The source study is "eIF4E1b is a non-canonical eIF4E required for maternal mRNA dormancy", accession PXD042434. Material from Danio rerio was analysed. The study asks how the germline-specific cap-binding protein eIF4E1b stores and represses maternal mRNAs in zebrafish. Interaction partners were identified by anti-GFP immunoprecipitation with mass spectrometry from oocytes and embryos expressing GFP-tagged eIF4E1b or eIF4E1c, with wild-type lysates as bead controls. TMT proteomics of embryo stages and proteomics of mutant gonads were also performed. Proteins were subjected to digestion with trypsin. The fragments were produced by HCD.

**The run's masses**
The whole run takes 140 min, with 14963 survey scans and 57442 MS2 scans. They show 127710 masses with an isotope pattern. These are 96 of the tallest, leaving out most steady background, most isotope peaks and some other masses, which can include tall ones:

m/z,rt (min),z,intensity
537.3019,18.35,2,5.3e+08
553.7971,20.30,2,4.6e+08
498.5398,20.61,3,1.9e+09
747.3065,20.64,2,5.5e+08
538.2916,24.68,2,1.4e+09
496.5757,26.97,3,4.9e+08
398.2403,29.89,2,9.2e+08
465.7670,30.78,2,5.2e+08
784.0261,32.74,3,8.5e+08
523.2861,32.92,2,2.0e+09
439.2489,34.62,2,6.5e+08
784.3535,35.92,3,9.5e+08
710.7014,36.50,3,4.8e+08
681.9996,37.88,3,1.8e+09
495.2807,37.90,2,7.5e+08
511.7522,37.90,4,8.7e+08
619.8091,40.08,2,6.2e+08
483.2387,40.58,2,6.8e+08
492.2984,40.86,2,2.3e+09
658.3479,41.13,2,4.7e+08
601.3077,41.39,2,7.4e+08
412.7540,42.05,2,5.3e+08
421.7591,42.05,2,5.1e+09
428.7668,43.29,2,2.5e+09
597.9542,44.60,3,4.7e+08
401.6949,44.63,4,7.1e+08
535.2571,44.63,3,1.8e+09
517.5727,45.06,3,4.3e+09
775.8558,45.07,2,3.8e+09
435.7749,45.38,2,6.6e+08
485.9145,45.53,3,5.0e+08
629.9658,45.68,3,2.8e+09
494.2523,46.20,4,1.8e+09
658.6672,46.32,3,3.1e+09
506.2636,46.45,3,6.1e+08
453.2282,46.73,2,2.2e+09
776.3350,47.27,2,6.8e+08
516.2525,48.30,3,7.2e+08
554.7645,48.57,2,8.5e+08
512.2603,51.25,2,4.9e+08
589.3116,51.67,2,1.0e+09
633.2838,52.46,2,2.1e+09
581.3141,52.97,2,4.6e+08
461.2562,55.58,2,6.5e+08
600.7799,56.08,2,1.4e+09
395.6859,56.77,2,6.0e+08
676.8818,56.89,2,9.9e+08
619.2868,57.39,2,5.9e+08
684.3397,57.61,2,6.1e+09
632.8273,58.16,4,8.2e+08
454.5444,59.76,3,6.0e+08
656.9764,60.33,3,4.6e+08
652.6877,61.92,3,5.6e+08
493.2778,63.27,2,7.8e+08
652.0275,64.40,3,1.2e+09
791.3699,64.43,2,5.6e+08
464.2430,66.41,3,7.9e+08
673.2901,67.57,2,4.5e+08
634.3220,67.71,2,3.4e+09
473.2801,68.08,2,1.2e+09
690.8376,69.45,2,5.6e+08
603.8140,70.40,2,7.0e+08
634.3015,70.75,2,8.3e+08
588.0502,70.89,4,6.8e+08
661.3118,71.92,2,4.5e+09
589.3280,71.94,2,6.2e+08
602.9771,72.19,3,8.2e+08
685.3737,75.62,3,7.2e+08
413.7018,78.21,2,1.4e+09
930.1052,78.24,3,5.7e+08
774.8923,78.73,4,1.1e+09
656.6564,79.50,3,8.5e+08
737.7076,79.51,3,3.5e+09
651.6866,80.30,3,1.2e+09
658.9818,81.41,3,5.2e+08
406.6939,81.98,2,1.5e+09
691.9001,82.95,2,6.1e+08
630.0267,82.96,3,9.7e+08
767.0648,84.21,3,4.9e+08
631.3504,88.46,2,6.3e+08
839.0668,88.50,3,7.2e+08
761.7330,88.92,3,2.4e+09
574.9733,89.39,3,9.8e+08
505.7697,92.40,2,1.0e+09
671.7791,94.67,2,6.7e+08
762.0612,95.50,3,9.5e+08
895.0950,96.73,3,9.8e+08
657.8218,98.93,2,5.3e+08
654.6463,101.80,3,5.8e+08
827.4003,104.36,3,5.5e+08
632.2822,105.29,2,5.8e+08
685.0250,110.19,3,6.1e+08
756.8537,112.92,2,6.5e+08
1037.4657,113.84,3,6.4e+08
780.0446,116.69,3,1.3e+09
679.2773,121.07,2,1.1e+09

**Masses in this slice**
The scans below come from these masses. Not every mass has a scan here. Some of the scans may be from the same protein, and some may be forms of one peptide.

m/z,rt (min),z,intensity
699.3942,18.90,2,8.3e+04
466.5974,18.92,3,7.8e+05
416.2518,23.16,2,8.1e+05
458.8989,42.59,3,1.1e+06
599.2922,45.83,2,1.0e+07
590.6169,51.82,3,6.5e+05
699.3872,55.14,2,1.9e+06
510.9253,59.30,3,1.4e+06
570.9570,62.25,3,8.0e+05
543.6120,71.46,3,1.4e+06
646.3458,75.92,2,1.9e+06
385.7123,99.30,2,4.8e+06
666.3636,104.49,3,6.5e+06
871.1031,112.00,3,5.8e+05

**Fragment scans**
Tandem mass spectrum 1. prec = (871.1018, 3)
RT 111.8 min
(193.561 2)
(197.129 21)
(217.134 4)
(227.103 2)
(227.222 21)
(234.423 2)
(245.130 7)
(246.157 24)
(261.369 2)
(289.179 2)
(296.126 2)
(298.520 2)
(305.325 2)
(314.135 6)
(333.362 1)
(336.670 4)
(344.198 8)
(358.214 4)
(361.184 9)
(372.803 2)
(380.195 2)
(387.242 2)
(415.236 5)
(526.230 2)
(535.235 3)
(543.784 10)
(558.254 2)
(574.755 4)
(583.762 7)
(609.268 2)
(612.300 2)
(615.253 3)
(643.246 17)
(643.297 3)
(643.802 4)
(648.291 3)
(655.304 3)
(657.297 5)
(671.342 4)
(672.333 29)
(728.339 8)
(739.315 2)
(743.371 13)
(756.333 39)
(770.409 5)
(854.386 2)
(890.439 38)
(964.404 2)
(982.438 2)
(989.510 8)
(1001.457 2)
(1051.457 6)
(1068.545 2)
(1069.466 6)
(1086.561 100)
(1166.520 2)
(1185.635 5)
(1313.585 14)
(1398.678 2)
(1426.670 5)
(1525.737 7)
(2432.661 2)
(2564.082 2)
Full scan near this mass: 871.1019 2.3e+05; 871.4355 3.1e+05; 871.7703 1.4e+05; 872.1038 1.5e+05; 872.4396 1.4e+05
Shortlist:
1) FNDEHIPESPFLVPVFAPVDDAR	99%
From: Filamin-B isoform X1 (flnba, A0AC58GU10)
Peak labels: int VP = 197.129, int PF-28 = 217.134, int PE = 227.103, int PF = 245.130, y2 = 246.157, int PES-18 = 296.126, int PES = 314.135, y6^2 = 336.670, int PVF = 344.198, int PFL = 358.214, y3 = 361.184, int EHI = 380.195, int PVFA = 415.236, b9-18^2 = 526.230, b9^2 = 535.235, y10^2 = 543.784, y5-17 = 558.254, b10-18^2 = 574.755, b10^2 = 583.762, a5 = 615.253, b5 = 643.246, b11-18^2 = 648.291, y6-17 = 655.304, b11^2 = 657.297, int PESPFL = 671.342, y6 = 672.333, a6 = 728.339, y7 = 743.371, b6 = 756.333, y8 = 890.439, b8 = 982.438, y9 = 989.510, b9-18 = 1051.457, b19^2 = 1068.545, b9 = 1069.466, y10 = 1086.561, b10 = 1166.520, y11 = 1185.635, b11 = 1313.585, a12 = 1398.678, b12 = 1426.670, b13 = 1525.737

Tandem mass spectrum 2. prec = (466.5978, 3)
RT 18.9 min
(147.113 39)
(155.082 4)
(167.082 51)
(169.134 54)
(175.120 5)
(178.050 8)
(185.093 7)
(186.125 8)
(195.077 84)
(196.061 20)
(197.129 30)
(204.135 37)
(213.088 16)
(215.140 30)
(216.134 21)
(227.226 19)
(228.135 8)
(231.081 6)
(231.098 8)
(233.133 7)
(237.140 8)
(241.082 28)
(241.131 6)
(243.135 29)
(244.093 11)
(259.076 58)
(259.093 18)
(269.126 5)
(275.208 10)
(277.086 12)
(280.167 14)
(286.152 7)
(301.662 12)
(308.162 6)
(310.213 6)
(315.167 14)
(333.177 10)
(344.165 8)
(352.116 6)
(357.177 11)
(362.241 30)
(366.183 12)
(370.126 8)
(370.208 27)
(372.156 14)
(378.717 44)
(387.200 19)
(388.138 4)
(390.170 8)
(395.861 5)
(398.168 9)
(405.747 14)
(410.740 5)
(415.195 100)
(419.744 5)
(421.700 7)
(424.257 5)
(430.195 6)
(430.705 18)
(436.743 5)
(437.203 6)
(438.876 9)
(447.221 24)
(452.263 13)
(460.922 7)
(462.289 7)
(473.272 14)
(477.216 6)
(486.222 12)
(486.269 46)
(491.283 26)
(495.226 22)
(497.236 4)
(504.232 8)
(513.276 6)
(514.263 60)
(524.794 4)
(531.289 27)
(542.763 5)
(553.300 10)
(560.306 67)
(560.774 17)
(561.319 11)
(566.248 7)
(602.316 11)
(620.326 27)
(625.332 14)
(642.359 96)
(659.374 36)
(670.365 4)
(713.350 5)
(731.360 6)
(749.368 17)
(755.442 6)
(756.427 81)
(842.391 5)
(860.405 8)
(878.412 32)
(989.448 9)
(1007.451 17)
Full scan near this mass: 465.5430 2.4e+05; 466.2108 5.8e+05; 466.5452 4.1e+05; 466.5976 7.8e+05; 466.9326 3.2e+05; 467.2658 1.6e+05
Shortlist:
1) REEVKPVLNEGK	99%
From: Filamin-B isoform X1 (flnba, A0AC58GU10)
Peak labels: y1 = 147.113, y2-18 = 186.125, y2 = 204.135, b2-17 = 269.126, b2 = 286.152, int PVL = 310.213, y3-18 = 315.167, y3 = 333.177, int LNE = 357.177, b6^2 = 370.208, y7^2 = 378.717, a3 = 387.200, b3-17 = 398.168, b7-18^2 = 410.740, b3 = 415.195, b7^2 = 419.744, int PVLN = 424.257, y4-17 = 430.195, y4 = 447.221, p-17^3 = 460.922, a4 = 486.269, b4-17 = 497.236, b4 = 514.263, b9-17^2 = 524.794, int PVLNE = 553.300, y5 = 560.306, b5-17 = 625.332, b5 = 642.359, y6 = 659.374, y7 = 756.427
Another precursor seems to contribute: EM[Oxidation]LEEEEESKK [z=3] - y2 = 275.208, b2 = 277.086, y3 = 362.241, b3 = 390.170, y4 = 491.283, y5 = 620.326, y6 = 749.368, y7 = 878.412, y8 = 1007.451

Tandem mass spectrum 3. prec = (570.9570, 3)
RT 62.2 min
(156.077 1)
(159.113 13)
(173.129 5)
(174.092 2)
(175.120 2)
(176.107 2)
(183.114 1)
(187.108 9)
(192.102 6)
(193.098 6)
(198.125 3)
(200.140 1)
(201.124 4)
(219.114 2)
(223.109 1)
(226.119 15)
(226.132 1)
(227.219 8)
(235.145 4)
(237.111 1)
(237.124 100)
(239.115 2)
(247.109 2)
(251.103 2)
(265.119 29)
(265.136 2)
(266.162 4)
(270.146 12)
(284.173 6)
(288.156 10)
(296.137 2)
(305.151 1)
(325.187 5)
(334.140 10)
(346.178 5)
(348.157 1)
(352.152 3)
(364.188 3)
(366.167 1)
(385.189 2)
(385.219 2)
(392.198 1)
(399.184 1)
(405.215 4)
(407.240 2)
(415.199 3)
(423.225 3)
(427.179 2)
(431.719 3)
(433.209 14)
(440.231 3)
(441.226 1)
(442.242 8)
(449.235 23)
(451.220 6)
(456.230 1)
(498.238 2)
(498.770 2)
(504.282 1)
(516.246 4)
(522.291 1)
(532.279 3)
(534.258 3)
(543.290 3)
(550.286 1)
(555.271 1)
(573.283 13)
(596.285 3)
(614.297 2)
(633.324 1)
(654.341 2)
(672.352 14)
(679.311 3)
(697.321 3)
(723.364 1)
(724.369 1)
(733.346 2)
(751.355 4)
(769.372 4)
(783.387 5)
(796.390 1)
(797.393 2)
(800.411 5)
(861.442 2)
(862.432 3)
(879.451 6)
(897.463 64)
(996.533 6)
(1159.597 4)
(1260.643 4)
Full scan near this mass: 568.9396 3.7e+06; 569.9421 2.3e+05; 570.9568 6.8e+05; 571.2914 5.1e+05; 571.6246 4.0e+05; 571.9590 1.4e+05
Shortlist:
1) TYSVTYVPQVMGTHK	99%
From: Filamin-B isoform X1 (flnba, A0AC58GU10)
Peak labels: int SV-28 = 159.113, int VT-28 = 173.129, int VT-18 = 183.114, int SV = 187.108, int PQ-28 = 198.125, int VT = 201.124, int YS-28 = 223.109, int PQ = 226.119, a2 = 237.124, int TH = 239.115, b2-18 = 247.109, int YS = 251.103, b2 = 265.119, y2-18 = 266.162, int SVT-18 = 270.146, y2 = 284.173, int SVT = 288.156, int GTH = 296.137, int VPQ = 325.187, b3-18 = 334.140, int VTY-18 = 346.178, b3 = 352.152, int VTY = 364.188, y3 = 385.219, y7-17^2 = 392.198, a4 = 423.225, int MGTH = 427.179, b4-18 = 433.209, y8-18^2 = 440.231, y4 = 442.242, y8^2 = 449.235, b4 = 451.220, int PQVM = 456.230, y9^2 = 498.770, b5-18 = 534.258, y5-18 = 555.271, y5 = 573.283, int PQVMGT = 614.297, y6-18 = 654.341, y6 = 672.352, b6-18 = 697.321, y7-17 = 783.387, b7-18 = 796.390, y7 = 800.411, y8-18 = 879.451, y8 = 897.463, y9 = 996.533, y10 = 1159.597, y11 = 1260.643

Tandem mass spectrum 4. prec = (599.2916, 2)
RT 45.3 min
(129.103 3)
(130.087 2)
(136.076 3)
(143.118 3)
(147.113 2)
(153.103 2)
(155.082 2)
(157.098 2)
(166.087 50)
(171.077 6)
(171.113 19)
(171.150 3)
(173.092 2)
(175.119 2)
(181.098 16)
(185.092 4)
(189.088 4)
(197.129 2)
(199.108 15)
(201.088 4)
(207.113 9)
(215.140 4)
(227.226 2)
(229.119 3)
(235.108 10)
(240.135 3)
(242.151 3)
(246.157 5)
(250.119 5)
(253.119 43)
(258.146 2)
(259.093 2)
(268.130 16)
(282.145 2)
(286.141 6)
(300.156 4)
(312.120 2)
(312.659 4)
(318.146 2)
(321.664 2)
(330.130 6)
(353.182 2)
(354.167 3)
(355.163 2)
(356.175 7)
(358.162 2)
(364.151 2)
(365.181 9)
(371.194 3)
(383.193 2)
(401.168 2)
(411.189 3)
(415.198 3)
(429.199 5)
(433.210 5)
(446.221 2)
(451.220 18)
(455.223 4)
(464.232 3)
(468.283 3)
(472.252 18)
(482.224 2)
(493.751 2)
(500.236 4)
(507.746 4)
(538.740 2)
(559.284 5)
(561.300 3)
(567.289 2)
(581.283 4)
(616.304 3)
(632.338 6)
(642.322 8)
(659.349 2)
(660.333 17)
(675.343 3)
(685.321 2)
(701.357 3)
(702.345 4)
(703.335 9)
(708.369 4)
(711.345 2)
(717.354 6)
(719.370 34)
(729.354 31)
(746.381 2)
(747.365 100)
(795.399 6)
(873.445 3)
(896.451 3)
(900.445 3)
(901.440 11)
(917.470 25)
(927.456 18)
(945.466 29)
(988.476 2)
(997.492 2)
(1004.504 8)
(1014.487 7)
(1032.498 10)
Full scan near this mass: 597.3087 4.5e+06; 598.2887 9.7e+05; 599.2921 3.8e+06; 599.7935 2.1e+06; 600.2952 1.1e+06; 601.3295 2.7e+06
Shortlist:
1) EATTSFTVDAR	90%
From: Filamin-B isoform X1 (flnba, A0AC58GU10)
Peak labels: a2 = 173.092, y1 = 175.119, b2 = 201.088, y2 = 246.157, y5 = 561.300, y6 = 708.369, y7 = 795.399, y8 = 896.451, y9 = 997.492

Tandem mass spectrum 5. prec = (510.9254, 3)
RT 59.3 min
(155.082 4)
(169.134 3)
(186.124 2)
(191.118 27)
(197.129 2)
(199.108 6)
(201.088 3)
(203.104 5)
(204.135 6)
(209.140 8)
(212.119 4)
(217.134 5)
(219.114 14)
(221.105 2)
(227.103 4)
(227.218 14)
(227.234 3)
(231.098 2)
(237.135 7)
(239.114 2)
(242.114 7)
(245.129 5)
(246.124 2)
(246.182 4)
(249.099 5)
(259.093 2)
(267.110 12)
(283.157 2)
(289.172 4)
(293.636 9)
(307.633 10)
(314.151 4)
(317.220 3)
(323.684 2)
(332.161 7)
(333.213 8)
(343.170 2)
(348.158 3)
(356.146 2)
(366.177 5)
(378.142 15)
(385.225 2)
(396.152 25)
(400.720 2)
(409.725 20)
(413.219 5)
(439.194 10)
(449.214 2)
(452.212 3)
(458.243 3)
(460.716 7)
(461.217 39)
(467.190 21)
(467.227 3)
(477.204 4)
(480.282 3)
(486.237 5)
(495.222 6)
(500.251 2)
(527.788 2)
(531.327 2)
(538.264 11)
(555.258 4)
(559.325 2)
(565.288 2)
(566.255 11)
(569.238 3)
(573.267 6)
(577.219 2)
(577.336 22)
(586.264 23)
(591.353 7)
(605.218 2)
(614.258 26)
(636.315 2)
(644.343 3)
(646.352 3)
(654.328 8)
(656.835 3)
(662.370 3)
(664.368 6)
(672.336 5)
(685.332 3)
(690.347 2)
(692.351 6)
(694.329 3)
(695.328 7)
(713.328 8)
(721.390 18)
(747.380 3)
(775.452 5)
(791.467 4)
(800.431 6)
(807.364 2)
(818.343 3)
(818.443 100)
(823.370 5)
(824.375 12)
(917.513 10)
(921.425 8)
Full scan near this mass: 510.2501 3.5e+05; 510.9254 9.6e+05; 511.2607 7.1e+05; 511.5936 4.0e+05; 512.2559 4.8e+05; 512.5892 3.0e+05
Shortlist:
1) FAEEHVPGSPFSVK	99%
From: Filamin-B isoform X1 (flnba, A0AC58GU10)
Peak labels: int PG = 155.082, int VP-28 = 169.134, a2 = 191.118, int VP = 197.129, int AE = 201.088, int HV-28 = 209.140, int PF-28 = 217.134, b2 = 219.114, int EE-28 = 231.098, int HV = 237.135, int EH-28 = 239.114, int PGS = 242.114, int PF = 245.129, y2 = 246.182, int EH-18 = 249.099, int EE = 259.093, int EH = 267.110, y5^2 = 289.172, b5^2 = 307.633, int SPF-18 = 314.151, y6-18^2 = 323.684, int SPF = 332.161, y3 = 333.213, b3 = 348.158, int EHV = 366.177, int EEH-18 = 378.142, int EEH = 396.152, y8-18^2 = 400.720, y8^2 = 409.725, int AEEH = 467.190, b4 = 477.204, y4 = 480.282, int PGSPF = 486.237, int EEHV = 495.222, y10^2 = 527.788, y5-18 = 559.325, int PGSPFS = 573.267, y5 = 577.336, a5 = 586.264, b5 = 614.258, y6-18 = 646.352, y12^2 = 656.835, y6 = 664.368, a6 = 685.332, y13^2 = 692.351, b6 = 713.328, y7 = 721.390, y8-18 = 800.431, y8 = 818.443, y9 = 917.513

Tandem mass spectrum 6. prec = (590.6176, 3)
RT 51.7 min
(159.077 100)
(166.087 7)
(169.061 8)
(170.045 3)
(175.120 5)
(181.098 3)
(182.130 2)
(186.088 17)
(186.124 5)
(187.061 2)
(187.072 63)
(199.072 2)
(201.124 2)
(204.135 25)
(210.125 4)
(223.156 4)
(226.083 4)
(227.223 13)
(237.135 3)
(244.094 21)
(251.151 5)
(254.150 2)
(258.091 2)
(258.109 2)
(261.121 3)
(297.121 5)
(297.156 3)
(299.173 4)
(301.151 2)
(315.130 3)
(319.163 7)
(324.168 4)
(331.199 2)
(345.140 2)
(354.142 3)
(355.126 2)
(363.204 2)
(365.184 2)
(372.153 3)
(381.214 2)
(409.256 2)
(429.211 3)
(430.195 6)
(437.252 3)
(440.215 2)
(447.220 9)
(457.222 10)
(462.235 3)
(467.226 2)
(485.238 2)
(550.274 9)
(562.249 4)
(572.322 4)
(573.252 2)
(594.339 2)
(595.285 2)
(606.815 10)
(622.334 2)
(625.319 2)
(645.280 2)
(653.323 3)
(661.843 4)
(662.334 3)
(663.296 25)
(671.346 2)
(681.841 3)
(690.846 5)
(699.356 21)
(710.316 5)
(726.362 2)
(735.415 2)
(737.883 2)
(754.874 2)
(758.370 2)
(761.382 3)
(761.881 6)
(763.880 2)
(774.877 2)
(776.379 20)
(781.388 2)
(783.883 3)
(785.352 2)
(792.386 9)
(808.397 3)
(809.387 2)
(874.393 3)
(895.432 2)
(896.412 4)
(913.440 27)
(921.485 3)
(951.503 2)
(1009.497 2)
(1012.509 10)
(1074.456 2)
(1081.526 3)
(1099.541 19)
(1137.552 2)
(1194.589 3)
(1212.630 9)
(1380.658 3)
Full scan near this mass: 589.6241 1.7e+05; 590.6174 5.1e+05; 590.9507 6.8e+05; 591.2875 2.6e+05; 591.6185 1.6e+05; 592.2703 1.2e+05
Shortlist:
1) DAGEGQLSVHITDQDGK	99%
From: Filamin-B isoform X1 (flnba, A0AC58GU10)
Peak labels: a2 = 159.077, b2-18 = 169.061, int GQ = 186.088, y2-18 = 186.124, b2 = 187.072, int LS = 201.124, y2 = 204.135, int HI-28 = 223.156, b3-18 = 226.083, int VH = 237.135, b3 = 244.094, int HI = 251.151, int AGE = 258.109, int EGQ-18 = 297.121, int GQL = 299.173, y3-18 = 301.151, int EGQ = 315.130, y3 = 319.163, int SVH = 324.168, int TDQ = 345.140, b4-18 = 355.126, int GEGQ = 372.153, y4-18 = 429.211, y4-17 = 430.195, int LSVH = 437.252, y4 = 447.220, y8^2 = 457.222, int HITD = 467.226, y10^2 = 550.274, y5 = 562.249, y11^2 = 606.815, y6-18 = 645.280, y12-18^2 = 661.843, y12-17^2 = 662.334, y6 = 663.296, y13-17^2 = 690.846, y13^2 = 699.356, y14-18^2 = 754.874, y7-18 = 758.370, y14^2 = 763.880, y7 = 776.379, y15^2 = 792.386, y8-18 = 895.432, y8-17 = 896.412, y8 = 913.440, y9 = 1012.509, y10-18 = 1081.526, y10 = 1099.541, y11 = 1212.630

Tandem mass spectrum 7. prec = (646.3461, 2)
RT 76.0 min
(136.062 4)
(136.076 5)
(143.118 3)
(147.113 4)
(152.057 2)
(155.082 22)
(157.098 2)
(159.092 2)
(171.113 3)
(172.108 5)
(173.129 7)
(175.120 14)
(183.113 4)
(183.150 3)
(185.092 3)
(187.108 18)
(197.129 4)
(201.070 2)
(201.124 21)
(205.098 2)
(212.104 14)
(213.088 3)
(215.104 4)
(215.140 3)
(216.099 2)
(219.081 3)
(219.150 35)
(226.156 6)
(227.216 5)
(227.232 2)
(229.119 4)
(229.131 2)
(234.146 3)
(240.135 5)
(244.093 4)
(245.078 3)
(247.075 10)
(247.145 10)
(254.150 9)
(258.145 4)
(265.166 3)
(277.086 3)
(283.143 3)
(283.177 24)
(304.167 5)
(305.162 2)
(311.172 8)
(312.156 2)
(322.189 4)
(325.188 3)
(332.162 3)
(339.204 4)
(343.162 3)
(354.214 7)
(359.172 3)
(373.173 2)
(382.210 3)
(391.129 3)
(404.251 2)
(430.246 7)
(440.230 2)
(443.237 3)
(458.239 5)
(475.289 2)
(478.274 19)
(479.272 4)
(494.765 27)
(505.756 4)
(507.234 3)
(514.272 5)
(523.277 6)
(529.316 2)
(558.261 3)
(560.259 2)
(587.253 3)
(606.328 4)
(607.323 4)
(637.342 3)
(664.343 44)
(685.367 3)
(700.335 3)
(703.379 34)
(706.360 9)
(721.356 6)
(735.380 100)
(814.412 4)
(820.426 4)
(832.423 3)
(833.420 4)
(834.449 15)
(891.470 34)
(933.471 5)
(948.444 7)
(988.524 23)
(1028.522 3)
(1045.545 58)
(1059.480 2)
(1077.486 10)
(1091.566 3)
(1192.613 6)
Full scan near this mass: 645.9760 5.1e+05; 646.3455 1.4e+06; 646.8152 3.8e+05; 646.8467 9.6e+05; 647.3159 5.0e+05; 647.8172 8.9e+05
Shortlist:
1) VFGPGVAGEGVFR	99%
From: Filamin-B isoform X1 (flnba, A0AC58GU10)
Peak labels: int VA-28 = 143.118, int GP = 155.082, int GV = 157.098, int VA = 171.113, y1 = 175.120, int FG = 205.098, int GPG = 212.104, a2 = 219.150, b2-18 = 229.131, int GEG = 244.093, b2 = 247.145, int PGV = 254.150, b3 = 304.167, y2-17 = 305.162, int GPGV = 311.172, y2 = 322.189, int PGVA = 325.188, int GEGV = 343.162, int FGPG = 359.172, int PGVAG = 382.210, a5 = 430.246, b5-18 = 440.230, b5 = 458.239, y4 = 478.274, y10^2 = 494.765, y11-18^2 = 514.272, y11^2 = 523.277, y5 = 607.323, p-18^2 = 637.342, y6 = 664.343, b8 = 685.367, y7 = 735.380, b9 = 814.412, y8 = 834.449, y9 = 891.470, y10 = 988.524, y11-17 = 1028.522, y11 = 1045.545, y12 = 1192.613

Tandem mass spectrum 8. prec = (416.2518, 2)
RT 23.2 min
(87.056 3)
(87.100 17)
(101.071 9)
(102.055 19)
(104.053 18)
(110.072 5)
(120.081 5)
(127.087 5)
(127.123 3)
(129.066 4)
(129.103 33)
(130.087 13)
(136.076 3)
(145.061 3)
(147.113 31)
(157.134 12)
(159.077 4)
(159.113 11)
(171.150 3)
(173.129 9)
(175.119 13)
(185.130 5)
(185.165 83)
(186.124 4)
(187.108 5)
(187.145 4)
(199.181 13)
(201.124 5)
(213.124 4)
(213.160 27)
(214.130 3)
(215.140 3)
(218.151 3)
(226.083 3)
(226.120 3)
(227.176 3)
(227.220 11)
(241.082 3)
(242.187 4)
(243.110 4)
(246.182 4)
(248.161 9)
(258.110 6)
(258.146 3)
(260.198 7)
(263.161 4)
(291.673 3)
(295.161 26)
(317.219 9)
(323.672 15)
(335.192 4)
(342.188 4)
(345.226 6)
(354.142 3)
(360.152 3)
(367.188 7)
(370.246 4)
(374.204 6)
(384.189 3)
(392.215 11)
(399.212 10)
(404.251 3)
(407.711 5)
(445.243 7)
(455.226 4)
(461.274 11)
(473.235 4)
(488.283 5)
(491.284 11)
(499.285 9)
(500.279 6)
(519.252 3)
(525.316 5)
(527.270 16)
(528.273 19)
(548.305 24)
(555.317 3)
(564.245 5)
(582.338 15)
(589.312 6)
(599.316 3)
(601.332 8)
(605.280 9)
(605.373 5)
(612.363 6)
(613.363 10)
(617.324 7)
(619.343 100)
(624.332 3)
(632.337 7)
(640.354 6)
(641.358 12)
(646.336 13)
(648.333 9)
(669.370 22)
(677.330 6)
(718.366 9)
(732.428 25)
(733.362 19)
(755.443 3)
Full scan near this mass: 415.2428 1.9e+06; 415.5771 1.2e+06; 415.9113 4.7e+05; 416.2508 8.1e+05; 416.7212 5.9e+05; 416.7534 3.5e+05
Shortlist:
1) VLASGSGLK	99%
From: Filamin-B isoform X1 (flnba, A0AC58GU10)
Peak labels: y1-18 = 129.103, y1-17 = 130.087, y1 = 147.113, a2 = 185.165, b2 = 213.160, y2-18 = 242.187, int SGL = 258.146, y2 = 260.198, y3 = 317.219, y4 = 404.251, y5 = 461.274, y6 = 548.305, y7-18 = 601.332, y7 = 619.343, y8 = 732.428

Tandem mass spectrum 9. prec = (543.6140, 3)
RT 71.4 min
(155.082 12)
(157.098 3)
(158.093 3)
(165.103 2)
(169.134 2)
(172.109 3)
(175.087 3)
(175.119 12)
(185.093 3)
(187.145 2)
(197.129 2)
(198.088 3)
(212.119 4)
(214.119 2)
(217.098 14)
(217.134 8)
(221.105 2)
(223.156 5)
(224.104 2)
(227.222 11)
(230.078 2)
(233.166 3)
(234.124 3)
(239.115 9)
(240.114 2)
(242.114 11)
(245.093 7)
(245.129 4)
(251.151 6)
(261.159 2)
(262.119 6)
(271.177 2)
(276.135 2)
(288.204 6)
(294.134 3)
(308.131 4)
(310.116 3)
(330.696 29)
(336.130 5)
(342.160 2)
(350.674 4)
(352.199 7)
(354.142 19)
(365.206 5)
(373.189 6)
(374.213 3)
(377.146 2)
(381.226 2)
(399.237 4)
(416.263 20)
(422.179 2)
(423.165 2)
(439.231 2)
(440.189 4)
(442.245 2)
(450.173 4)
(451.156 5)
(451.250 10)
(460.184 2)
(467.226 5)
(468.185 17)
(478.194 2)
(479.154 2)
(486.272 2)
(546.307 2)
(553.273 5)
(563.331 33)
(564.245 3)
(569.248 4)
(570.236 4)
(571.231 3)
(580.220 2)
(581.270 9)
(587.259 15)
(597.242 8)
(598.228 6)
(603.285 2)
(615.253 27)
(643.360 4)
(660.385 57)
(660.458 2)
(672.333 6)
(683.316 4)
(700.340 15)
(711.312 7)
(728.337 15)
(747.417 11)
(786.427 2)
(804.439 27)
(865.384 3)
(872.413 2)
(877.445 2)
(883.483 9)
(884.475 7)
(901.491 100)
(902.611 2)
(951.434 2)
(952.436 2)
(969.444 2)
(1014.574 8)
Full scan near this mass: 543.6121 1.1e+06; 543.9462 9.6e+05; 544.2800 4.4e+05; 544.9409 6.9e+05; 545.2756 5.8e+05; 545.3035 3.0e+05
Shortlist:
1) FNDTHIPGSPFQIR	99%
From: Filamin-B isoform X1 (flnba, A0AC58GU10)
Peak labels: int PG = 155.082, int SP-28 = 157.098, y1-17 = 158.093, y1 = 175.119, int SP = 185.093, int PF-28 = 217.134, int TH-18 = 221.105, int HI-28 = 223.156, int PGS-18 = 224.104, int ND = 230.078, a2 = 234.124, int TH = 239.115, int PGS = 242.114, b2-17 = 245.093, int PF = 245.129, int HI = 251.151, b2 = 262.119, y2-17 = 271.177, int FQ = 276.135, y2 = 288.204, b5^2 = 308.131, y5^2 = 330.696, int DTH-18 = 336.130, int THI = 352.199, int DTH = 354.142, y6-18^2 = 365.206, int PFQ = 373.189, y6^2 = 374.213, b3 = 377.146, y3-17 = 399.237, y3 = 416.263, y8-18^2 = 442.245, y8^2 = 451.250, b4-18 = 460.184, int DTHI = 467.226, int NDTH = 468.185, b4 = 478.194, int PFQI = 486.272, y4-17 = 546.307, y4 = 563.331, a5 = 587.259, b5-18 = 597.242, b5-17 = 598.228, b5 = 615.253, y5-17 = 643.360, y5 = 660.385, a6 = 700.340, b6-17 = 711.312, b6 = 728.337, y6 = 747.417, y7-18 = 786.427, y7 = 804.439, b8-17 = 865.384, y8-18 = 883.483, y8 = 901.491, b9-18 = 951.434, b9-18 13C = 952.436, b9 = 969.444, y9 = 1014.574

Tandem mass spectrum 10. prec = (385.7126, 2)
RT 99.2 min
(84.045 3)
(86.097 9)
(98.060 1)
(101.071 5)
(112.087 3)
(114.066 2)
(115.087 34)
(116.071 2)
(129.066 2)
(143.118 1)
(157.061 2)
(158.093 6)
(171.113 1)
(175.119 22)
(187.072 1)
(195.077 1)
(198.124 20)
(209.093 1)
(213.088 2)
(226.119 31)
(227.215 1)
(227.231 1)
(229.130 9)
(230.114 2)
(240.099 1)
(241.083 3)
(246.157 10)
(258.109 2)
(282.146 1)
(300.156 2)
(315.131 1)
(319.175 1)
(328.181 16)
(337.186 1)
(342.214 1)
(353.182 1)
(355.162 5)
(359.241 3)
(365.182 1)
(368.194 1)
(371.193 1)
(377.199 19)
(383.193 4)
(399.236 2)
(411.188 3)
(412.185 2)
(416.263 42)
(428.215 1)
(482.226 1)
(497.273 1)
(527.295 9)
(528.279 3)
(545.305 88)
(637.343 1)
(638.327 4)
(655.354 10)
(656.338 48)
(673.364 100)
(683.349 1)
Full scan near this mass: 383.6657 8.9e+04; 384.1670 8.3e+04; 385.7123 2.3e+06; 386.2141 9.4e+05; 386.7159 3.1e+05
Shortlist:
1) AEGPGIAR	70%
From: Filamin-B isoform X1 (flnba, A0AC58GU10), if the peptide is right
Peak labels: immonium E-18 = 84.045, immonium L/I = 86.097, immonium R-17 = 112.087, y1-17 = 158.093, y1 = 175.119, y2-17 = 229.130, a3 = 230.114, b3-18 = 240.099, y2 = 246.157, b3 = 258.109, y3-17 = 342.214, b4 = 355.162, y3 = 359.241, p-17^2 = 377.199, y4-17 = 399.236, b5 = 412.185, y4 = 416.263

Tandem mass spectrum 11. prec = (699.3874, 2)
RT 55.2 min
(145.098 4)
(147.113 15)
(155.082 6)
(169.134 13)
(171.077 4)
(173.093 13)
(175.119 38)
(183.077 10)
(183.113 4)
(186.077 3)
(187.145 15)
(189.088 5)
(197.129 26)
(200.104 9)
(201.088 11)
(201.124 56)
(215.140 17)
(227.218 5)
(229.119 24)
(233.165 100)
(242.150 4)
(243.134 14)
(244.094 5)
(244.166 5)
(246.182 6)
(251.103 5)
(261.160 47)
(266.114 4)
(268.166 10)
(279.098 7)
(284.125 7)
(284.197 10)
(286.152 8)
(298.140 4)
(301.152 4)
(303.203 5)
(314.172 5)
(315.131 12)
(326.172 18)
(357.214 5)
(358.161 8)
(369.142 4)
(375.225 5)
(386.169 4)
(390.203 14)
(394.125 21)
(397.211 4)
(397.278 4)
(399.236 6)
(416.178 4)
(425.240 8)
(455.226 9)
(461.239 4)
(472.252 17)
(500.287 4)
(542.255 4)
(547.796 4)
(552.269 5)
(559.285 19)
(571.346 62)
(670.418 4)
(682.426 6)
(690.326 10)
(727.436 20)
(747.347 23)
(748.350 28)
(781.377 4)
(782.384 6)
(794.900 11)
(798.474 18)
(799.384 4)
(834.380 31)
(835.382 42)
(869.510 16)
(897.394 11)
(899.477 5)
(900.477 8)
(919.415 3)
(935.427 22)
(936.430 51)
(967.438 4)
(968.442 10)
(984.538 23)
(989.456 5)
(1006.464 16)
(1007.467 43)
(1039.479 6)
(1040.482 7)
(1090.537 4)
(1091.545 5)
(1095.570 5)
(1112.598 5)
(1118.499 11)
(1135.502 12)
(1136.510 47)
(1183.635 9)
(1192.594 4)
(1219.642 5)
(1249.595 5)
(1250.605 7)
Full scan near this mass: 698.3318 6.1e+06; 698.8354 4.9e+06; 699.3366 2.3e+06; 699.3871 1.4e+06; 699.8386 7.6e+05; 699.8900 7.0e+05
Shortlist:
1) ITAQDAAGVPVEVK	99%
From: Filamin-B isoform X1 (flnba, A0AC58GU10)
Peak labels: y1 = 147.113, a2 = 187.145, b2-18 = 197.129, int AAG = 200.104, b2 = 215.140, y2 = 246.182, b3-18 = 268.166, int TAQ = 301.152, int AQD = 315.131, int PVE = 326.172, y3-18 = 357.214, y3 = 375.225, int AQDA = 386.169, b4-17 = 397.211, int TAQD = 416.178, int VPVE = 425.240, y11-18^2 = 547.796, y5 = 571.346, y6 = 670.418, y7 = 727.436, y8 = 798.474, y9 = 869.510, y10 = 984.538, y11-17 = 1095.570, y11 = 1112.598, y12 = 1183.635
Another precursor seems to contribute: FLEATSGMSPAER [z=2] - y1 = 175.119, b2 = 261.160, b3 = 390.203, b4 = 461.239, y4 = 472.252, y5 = 559.285, y6 = 690.326, y7 = 747.347, y8 = 834.380, y9 = 935.427, y10 = 1006.464, y11 = 1135.502

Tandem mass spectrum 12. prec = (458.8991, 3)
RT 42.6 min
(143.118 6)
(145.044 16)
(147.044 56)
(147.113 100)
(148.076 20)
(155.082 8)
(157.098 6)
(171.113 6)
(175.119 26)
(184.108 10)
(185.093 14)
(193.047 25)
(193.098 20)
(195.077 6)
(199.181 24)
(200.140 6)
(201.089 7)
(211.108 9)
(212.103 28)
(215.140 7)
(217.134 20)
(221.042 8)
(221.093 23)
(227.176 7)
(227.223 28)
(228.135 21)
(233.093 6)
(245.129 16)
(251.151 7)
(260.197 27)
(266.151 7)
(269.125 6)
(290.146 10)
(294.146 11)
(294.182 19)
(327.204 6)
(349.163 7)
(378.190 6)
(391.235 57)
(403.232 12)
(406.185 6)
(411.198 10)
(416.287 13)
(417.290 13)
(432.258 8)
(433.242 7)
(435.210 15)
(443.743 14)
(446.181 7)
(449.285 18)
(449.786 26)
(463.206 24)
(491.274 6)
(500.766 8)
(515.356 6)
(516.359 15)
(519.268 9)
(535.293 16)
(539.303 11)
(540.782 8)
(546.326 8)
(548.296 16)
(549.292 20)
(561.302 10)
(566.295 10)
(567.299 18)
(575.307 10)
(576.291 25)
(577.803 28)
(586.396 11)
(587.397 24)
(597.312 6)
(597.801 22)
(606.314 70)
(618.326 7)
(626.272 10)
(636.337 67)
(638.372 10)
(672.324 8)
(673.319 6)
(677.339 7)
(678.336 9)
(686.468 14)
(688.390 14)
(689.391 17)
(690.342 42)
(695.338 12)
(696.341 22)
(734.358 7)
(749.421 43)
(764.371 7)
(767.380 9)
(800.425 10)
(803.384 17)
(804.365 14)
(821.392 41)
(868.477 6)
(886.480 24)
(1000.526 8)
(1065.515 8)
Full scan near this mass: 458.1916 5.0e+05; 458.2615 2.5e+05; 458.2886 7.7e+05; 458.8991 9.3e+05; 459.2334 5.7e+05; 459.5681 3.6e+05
Shortlist:
1) YGGPNHITGSPFK	99%
From: Filamin-B isoform X1 (flnba, A0AC58GU10)
Peak labels: y1 = 147.113, a2 = 193.098, int GGP = 212.103, b2 = 221.093, int GPN = 269.125, y2 = 294.182, int PNH = 349.163, y3 = 391.235, int GPNH = 406.185, y8^2 = 443.743, y9^2 = 500.766, y5 = 535.293, y10-17^2 = 540.782, y10^2 = 549.292, y11^2 = 577.803, y12-18^2 = 597.312, y12-17^2 = 597.801, y12^2 = 606.314, y6-18 = 618.326, b6 = 626.272, y6 = 636.337, y7 = 749.421, y8-18 = 868.477, y8 = 886.480, y9 = 1000.526

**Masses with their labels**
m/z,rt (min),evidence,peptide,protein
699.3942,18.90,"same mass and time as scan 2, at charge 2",REEVKPVLNEGK,flnba
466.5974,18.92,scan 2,REEVKPVLNEGK,flnba
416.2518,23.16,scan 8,VLASGSGLK,flnba
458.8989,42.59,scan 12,YGGPNHITGSPFK,flnba
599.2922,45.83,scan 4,EATTSFTVDAR,flnba
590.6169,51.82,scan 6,DAGEGQLSVHITDQDGK,flnba
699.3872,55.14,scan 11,ITAQDAAGVPVEVK,flnba
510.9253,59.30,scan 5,FAEEHVPGSPFSVK,flnba
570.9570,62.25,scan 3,TYSVTYVPQVMGTHK,flnba
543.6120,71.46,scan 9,FNDTHIPGSPFQIR,flnba
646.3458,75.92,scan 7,VFGPGVAGEGVFR,flnba
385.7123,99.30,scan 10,AEGPGIAR (uncertain),"flnba, if the peptide is right"
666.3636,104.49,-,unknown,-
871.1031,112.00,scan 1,FNDEHIPESPFLVPVFAPVDDAR,flnba

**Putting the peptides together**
- Scans 1, 2, 3, 4, 5, 6, 7, 8, 9, 11 and 12: 11 peptides of Filamin-B isoform X1 (flnba, A0AC58GU10). These scans cover residues 300-311, 313-327, 682-695, 1134-1142, 1231-1254, 1543-1559, 2076-2089, 2267-2289, 2362-2375 and 2457-2469 of its 2592 residues. Scan 10 may belong here too.